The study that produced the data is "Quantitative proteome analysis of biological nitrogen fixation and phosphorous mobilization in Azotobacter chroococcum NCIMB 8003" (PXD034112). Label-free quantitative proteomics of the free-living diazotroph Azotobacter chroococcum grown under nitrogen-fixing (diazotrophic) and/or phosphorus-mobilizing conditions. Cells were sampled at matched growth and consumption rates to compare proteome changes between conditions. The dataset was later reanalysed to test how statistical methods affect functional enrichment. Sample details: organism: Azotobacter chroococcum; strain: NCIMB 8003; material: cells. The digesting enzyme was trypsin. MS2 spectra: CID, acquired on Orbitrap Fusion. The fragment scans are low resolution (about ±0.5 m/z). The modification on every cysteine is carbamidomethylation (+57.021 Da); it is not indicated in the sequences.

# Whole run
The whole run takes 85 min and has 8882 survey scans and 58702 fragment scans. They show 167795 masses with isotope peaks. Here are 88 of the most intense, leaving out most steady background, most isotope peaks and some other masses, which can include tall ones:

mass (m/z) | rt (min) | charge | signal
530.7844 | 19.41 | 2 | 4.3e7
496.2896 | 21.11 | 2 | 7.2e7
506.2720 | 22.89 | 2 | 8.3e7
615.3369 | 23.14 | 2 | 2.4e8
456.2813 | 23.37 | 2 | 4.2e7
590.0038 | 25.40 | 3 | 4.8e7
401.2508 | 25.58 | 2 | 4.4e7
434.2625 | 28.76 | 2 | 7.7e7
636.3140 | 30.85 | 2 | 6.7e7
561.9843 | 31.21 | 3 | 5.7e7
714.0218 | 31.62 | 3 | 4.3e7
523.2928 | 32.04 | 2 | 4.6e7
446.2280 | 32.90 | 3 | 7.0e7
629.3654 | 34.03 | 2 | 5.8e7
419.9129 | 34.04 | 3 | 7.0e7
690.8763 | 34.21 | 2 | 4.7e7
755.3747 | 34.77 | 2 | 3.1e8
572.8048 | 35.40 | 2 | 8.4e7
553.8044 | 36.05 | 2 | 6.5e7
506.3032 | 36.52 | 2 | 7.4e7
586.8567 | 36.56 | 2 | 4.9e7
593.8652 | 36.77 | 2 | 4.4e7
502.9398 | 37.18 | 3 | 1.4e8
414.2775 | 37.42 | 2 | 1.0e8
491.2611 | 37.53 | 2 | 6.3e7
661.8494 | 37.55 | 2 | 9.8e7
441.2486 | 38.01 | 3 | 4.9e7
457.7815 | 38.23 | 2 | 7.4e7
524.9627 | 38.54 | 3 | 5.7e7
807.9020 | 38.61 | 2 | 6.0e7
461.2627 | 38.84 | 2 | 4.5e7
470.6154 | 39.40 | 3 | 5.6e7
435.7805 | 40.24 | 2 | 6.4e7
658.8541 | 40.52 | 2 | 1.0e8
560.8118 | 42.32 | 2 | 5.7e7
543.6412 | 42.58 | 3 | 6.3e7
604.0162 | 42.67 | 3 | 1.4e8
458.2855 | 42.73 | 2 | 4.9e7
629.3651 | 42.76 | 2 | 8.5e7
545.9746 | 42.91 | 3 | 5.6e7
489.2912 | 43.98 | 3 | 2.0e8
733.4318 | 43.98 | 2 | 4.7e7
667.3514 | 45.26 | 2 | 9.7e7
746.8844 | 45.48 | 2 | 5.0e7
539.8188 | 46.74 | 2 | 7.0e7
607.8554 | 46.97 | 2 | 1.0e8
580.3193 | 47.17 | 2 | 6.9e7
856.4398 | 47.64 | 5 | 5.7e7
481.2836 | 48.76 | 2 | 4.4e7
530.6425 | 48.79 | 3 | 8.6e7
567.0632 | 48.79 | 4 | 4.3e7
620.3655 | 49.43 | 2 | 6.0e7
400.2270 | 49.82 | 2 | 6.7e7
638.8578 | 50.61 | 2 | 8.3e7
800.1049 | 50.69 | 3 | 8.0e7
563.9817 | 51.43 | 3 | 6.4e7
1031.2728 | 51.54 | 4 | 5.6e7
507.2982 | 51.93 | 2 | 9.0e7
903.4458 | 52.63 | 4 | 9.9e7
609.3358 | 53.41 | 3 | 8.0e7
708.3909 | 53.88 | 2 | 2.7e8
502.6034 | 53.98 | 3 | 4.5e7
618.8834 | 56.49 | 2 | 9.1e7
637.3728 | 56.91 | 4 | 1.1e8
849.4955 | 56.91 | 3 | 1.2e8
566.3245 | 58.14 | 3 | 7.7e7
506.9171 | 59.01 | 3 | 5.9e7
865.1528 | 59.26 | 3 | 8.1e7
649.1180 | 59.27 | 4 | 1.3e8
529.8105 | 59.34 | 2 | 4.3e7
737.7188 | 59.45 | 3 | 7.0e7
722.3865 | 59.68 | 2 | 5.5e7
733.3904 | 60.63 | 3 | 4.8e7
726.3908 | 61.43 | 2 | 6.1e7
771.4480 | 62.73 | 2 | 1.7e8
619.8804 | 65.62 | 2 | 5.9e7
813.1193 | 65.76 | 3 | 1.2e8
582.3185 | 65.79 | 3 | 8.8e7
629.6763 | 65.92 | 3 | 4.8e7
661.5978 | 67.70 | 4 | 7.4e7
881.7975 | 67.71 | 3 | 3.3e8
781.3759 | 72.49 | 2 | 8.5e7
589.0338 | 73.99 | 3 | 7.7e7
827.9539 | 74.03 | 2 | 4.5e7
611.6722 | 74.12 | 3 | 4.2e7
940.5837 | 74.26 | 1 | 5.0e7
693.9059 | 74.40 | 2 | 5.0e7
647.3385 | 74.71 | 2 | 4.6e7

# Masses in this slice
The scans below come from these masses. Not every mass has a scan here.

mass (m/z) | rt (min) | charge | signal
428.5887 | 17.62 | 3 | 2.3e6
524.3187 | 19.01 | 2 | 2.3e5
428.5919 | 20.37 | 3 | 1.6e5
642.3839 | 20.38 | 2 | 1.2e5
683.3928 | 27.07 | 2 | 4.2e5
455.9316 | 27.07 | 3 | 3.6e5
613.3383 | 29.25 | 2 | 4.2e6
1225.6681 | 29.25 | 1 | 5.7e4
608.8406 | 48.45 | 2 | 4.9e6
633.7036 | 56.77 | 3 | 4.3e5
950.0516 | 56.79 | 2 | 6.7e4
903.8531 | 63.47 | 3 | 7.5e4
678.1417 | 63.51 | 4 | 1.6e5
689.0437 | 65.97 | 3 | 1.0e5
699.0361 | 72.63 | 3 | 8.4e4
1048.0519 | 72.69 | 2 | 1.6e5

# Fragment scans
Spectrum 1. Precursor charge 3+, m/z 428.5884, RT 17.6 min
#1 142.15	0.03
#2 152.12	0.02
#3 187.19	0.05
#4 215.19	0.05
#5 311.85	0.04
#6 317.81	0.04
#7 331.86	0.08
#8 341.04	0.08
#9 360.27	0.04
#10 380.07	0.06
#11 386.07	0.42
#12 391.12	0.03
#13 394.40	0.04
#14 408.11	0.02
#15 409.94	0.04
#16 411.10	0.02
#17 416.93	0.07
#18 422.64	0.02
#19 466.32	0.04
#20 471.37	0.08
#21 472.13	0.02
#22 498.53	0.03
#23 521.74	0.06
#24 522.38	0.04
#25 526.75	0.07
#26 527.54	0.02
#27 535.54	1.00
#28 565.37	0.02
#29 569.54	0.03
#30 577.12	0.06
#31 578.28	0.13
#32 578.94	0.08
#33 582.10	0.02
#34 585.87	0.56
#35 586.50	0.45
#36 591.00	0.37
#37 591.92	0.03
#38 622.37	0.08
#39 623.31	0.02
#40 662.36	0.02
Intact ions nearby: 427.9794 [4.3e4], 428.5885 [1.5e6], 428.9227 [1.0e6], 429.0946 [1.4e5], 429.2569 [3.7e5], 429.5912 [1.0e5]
Fragment assignments: 187.19 = a2; 215.19 = b2; 311.85 = y5++; 331.86 = b6++; 360.27 = b7++; 409.94 = b8++; 466.32 = y3; 535.54 = y9++; 565.37 = y4; 569.54 = b10++; 585.87 = y10++; 622.37 = y5; 623.31 = y5 M+1; 662.36 = b6
Sequence: LTGRPHGVYRK
Estimated probability: 75%
Close rivals: ITGRPHGVYRK (confidence 25%)

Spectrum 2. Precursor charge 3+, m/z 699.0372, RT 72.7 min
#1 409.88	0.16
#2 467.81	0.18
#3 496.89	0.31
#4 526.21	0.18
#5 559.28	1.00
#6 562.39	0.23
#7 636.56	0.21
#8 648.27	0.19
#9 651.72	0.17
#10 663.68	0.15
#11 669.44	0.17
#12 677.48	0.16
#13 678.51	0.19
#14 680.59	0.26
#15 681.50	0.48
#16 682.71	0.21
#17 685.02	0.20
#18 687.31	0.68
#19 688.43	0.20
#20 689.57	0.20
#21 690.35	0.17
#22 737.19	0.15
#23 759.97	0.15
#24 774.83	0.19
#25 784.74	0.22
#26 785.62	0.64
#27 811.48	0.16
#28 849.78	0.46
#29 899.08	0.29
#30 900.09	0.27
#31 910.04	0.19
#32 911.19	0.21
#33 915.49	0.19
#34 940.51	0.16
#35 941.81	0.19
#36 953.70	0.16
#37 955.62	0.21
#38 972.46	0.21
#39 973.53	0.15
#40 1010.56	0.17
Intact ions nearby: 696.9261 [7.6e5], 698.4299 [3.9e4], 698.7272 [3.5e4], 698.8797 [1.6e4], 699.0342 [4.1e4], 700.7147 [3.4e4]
Fragment assignments: 496.89 = b10-H2O++; 559.28 = y5; 562.39 = b11++; 648.27 = b13++; 687.31 = y6; 688.43 = y6 M+1; 915.49 = y8; 972.46 = y9; 973.53 = y9 M+1; 1010.56 = b10
Sequence: VAAVDDPQTLLGDLQPTGER
Estimated probability: 90%
Close rivals: none in contention

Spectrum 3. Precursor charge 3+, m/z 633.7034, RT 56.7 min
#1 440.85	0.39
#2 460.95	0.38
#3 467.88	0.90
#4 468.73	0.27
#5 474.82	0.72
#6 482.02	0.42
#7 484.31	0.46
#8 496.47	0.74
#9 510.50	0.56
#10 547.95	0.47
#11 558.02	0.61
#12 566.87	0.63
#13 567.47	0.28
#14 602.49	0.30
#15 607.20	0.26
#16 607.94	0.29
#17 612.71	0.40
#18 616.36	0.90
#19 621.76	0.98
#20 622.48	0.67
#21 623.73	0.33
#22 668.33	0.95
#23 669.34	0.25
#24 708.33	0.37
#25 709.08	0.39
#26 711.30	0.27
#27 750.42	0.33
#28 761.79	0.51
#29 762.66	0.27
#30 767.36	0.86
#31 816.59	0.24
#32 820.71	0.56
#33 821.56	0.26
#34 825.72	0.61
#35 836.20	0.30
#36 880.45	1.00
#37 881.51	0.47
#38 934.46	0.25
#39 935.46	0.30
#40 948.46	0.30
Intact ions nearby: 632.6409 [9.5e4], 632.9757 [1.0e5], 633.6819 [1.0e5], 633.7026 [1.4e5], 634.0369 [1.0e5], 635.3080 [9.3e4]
Fragment assignments: 460.95 = b9++; 484.31 = b5; 510.50 = b10++ or y13+++; 566.87 = b11++; 616.36 = b12++; 668.33 = y5; 669.34 = y5 M+1; 708.33 = y12++; 767.36 = y6; 880.45 = y7; 881.51 = y7 M+1
Sequence: VGTLLPKNPVLVYNDTR
Estimated probability: 90%
Close rivals: none in contention

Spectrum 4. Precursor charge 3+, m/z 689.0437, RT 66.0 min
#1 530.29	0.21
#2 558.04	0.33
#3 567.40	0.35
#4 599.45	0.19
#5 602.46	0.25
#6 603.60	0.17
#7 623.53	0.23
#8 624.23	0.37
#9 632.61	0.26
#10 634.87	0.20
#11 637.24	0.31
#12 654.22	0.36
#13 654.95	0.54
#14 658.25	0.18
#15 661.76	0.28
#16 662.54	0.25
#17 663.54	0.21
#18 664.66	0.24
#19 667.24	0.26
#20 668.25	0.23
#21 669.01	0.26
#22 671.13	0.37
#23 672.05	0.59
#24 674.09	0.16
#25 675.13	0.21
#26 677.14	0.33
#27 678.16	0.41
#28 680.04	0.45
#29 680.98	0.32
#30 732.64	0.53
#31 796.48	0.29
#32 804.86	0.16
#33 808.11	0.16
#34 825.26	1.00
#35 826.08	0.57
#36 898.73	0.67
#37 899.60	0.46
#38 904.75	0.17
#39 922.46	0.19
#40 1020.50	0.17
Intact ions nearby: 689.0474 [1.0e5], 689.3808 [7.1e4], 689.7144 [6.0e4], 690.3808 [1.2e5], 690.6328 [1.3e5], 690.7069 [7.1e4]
Fragment assignments: 530.29 = y4; 599.45 = y17+++; 602.46 = b7; 637.24 = y18+++; 654.22 = y11++; 677.14 = y5; 732.64 = y13++; 796.48 = y15++; 825.26 = y16++; 898.73 = y17++; 922.46 = y7
Sequence: VGLFGGAGVGKTVNMM(+15.99)ELIR
Estimated probability: 50%
Close rivals: VGLFGGAGVGKTVNM(+15.99)MELIR (confidence 35%)

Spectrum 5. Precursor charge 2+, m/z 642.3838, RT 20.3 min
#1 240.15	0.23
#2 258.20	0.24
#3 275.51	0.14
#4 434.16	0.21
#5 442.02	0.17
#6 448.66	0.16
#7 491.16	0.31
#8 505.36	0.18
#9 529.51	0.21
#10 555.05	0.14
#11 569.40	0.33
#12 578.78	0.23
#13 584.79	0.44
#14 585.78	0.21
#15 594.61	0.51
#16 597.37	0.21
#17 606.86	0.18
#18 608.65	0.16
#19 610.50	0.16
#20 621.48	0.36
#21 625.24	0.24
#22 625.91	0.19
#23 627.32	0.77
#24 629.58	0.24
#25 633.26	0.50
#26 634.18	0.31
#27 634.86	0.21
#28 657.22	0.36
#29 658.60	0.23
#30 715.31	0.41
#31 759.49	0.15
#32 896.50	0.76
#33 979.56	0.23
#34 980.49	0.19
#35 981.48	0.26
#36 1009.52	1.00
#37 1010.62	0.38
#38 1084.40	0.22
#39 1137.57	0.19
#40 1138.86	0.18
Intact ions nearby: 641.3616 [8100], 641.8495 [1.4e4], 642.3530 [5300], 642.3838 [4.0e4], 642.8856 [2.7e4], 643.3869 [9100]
Fragment assignments: 258.20 = y2-NH3; 448.66 = b9++; 505.36 = b10++; 569.40 = b11++; 627.32 = y6; 633.26 = prec-H2O++; 657.22 = b6; 896.50 = b9; 1009.52 = b10; 1010.62 = b10 M+1; 1137.57 = b11
Sequence: GKSREVPAAIQK
Estimated probability: 90%
Close rivals: none in contention

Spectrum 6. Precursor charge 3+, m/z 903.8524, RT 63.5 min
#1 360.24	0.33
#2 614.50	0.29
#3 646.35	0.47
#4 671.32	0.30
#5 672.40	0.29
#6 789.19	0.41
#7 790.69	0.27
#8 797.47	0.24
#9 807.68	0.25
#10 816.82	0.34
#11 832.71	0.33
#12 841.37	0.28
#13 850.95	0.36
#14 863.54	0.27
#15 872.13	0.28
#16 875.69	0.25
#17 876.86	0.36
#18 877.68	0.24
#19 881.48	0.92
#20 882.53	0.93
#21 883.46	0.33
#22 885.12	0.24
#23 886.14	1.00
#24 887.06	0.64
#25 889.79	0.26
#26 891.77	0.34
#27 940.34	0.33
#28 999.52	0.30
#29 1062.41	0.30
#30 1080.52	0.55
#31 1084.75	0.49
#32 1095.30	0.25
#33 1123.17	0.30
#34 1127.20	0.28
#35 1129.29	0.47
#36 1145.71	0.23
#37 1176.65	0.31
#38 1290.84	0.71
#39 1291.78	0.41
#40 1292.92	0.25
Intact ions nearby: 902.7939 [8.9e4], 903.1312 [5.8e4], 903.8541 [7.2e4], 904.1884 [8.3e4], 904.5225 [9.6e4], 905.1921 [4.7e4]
Fragment assignments: 360.24 = y3; 646.35 = b12++ or y12++; 671.32 = y6; 832.71 = y23+++; 841.37 = b8; 850.95 = b16++; 863.54 = y8-H2O; 881.48 = y8; 999.52 = y18++; 1080.52 = y10; 1290.84 = y12
Sequence: TLEQAGLKVGFFKPIAQPLPVDQGR
Estimated probability: 90%
Close rivals: none in contention

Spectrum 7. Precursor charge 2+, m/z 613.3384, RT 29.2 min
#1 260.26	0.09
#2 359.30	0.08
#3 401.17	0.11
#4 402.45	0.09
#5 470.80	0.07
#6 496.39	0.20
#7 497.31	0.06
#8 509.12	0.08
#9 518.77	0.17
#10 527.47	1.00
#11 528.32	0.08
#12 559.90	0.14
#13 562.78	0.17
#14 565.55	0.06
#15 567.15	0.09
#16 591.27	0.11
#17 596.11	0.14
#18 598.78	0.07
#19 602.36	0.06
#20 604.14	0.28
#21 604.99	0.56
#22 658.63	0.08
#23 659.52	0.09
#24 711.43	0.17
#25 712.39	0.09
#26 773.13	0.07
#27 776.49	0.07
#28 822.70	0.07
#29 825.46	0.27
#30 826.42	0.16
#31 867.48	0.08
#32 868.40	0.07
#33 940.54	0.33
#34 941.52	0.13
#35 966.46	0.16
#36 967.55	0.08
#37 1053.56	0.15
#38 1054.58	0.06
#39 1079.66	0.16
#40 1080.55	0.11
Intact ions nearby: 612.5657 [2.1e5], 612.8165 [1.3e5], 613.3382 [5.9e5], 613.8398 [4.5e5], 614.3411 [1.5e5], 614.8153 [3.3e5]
Fragment assignments: 260.26 = y2; 359.30 = y3; 401.17 = b4; 470.80 = y8++; 496.39 = y4; 527.47 = y9++; 562.78 = y10++; 602.36 = b6; 604.14 = prec-H2O++; 711.43 = y6; 825.46 = y7; 826.42 = y7 M+1; 867.48 = b8; 940.54 = y8; 941.52 = y8 M+1; 966.46 = b9; 967.55 = b9 M+1; 1053.56 = y9; 1054.58 = y9 M+1; 1079.66 = b10; 1080.55 = b10 M+1
Sequence: TALDNSQHVLK
Estimated probability: 99%
Close rivals: none in contention

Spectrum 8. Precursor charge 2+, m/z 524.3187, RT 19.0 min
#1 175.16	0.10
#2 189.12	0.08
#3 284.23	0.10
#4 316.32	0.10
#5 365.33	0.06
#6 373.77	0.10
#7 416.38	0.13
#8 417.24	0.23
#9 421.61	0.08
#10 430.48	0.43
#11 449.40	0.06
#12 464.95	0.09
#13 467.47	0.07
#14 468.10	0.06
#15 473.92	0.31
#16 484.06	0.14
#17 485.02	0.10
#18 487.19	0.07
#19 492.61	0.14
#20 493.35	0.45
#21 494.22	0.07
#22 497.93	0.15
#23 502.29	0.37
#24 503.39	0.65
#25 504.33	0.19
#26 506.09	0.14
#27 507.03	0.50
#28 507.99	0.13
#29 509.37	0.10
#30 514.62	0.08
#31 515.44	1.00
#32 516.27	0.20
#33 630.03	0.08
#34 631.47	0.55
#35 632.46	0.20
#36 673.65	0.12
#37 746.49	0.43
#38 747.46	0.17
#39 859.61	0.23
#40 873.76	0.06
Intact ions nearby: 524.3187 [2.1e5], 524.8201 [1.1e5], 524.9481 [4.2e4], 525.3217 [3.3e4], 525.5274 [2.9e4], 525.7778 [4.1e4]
Fragment assignments: 175.16 = y1; 189.12 = b2; 284.23 = b3-H2O; 316.32 = y5++; 373.77 = y6++; 416.38 = y3; 417.24 = b4; 430.48 = y7++; 464.95 = y8-H2O++; 473.92 = y8++; 503.39 = y4; 504.33 = y4 M+1; 515.44 = prec-H2O++; 631.47 = y5; 746.49 = y6; 747.46 = y6 M+1; 859.61 = y7
Sequence: TSLDKSKIR
Estimated probability: 99%
Close rivals: none in contention

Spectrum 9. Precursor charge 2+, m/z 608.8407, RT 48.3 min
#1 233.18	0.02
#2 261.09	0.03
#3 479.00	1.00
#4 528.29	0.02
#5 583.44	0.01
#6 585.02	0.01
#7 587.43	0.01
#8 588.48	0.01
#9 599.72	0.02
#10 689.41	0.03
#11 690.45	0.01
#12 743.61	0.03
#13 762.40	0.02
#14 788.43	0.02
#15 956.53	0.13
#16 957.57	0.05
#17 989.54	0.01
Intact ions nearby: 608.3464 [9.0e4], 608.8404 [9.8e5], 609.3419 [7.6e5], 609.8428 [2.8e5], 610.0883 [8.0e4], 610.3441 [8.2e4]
Fragment assignments: 233.18 = a2; 261.09 = b2; 479.00 = y9++; 528.29 = b5; 599.72 = prec-H2O++; 689.41 = y6; 690.45 = y6 M+1; 956.53 = y9; 957.57 = y9 M+1
Sequence: FLPAVDEQVAK
Estimated probability: 90%
Close rivals: none in contention

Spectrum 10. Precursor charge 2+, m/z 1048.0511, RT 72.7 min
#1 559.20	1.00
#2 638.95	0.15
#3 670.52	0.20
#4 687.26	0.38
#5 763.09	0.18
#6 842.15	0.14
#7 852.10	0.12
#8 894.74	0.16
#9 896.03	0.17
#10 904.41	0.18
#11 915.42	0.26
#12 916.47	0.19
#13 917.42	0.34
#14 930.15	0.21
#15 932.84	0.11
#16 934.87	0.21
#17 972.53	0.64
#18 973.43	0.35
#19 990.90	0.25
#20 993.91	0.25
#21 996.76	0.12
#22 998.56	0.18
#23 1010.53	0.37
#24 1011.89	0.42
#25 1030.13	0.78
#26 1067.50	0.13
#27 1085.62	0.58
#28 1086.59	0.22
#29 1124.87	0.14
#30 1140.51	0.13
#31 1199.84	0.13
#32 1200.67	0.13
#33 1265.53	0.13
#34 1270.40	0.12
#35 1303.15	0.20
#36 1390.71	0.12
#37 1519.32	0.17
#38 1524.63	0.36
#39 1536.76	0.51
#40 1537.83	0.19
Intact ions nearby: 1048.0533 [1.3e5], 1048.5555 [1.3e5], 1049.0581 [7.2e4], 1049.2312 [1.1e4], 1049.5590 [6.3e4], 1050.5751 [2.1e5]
Same neutral mass as scan 2, in a different charge state and at about the same time. The peaks in common include scan 2's b10, y5, y6, y8 and y9.
Fragment assignments: 559.20 = y5; 687.26 = y6; 763.09 = y14++; 915.42 = y8; 916.47 = y8 M+1; 972.53 = y9; 973.43 = y9 M+1; 998.56 = y19++; 1010.53 = b10; 1067.50 = y10-H2O; 1085.62 = y10; 1086.59 = y10 M+1; 1390.71 = b14-H2O; 1524.63 = y14; 1536.76 = b15; 1537.83 = b15 M+1
Sequence: VAAVDDPQTLLGDLQPTGER
Estimated probability: 90%
Close rivals: none in contention

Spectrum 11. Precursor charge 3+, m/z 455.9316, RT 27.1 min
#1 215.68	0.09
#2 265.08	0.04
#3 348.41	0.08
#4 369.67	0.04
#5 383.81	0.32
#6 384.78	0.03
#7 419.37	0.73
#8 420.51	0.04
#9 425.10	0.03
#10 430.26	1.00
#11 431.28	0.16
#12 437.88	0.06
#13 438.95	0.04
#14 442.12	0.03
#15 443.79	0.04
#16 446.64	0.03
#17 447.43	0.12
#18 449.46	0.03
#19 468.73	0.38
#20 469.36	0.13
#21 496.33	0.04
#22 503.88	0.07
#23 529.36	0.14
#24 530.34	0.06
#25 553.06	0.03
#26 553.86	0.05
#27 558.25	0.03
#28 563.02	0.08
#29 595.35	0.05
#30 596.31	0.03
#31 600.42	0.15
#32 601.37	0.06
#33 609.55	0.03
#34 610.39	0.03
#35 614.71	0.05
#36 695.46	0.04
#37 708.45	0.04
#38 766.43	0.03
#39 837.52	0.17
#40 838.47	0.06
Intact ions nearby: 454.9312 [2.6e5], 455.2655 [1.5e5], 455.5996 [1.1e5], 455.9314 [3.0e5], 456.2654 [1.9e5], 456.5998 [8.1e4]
Fragment assignments: 215.68 = y4++; 348.41 = b7++; 383.81 = b8++; 419.37 = b9++; 430.26 = y4; 431.28 = y4 M+1; 468.73 = b10++; 529.36 = y5; 530.34 = y5 M+1; 553.06 = b12++; 600.42 = y6; 601.37 = y6 M+1; 695.46 = b7; 766.43 = b8; 837.52 = b9; 838.47 = b9 M+1
Sequence: VRPAAEAAAVPASR
Estimated probability: 90%
Close rivals: none in contention

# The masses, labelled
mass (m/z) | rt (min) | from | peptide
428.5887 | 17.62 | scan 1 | LTGRPHGVYRK (I or L uncertain)
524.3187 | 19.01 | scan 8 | TSLDKSKIR
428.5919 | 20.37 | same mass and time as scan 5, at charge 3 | GKSREVPAAIQK
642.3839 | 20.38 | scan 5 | GKSREVPAAIQK
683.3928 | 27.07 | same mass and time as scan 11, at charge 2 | VRPAAEAAAVPASR
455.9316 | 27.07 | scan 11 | VRPAAEAAAVPASR
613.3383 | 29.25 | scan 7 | TALDNSQHVLK
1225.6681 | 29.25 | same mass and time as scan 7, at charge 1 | TALDNSQHVLK
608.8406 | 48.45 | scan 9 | FLPAVDEQVAK
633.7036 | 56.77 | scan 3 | VGTLLPKNPVLVYNDTR
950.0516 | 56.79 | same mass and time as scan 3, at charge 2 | VGTLLPKNPVLVYNDTR
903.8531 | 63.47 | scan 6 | TLEQAGLKVGFFKPIAQPLPVDQGR
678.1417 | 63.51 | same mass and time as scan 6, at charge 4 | TLEQAGLKVGFFKPIAQPLPVDQGR
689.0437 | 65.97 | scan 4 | VGLFGGAGVGKTVNMM(+15.99)ELIR (site uncertain)
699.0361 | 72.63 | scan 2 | VAAVDDPQTLLGDLQPTGER
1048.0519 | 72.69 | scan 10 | VAAVDDPQTLLGDLQPTGER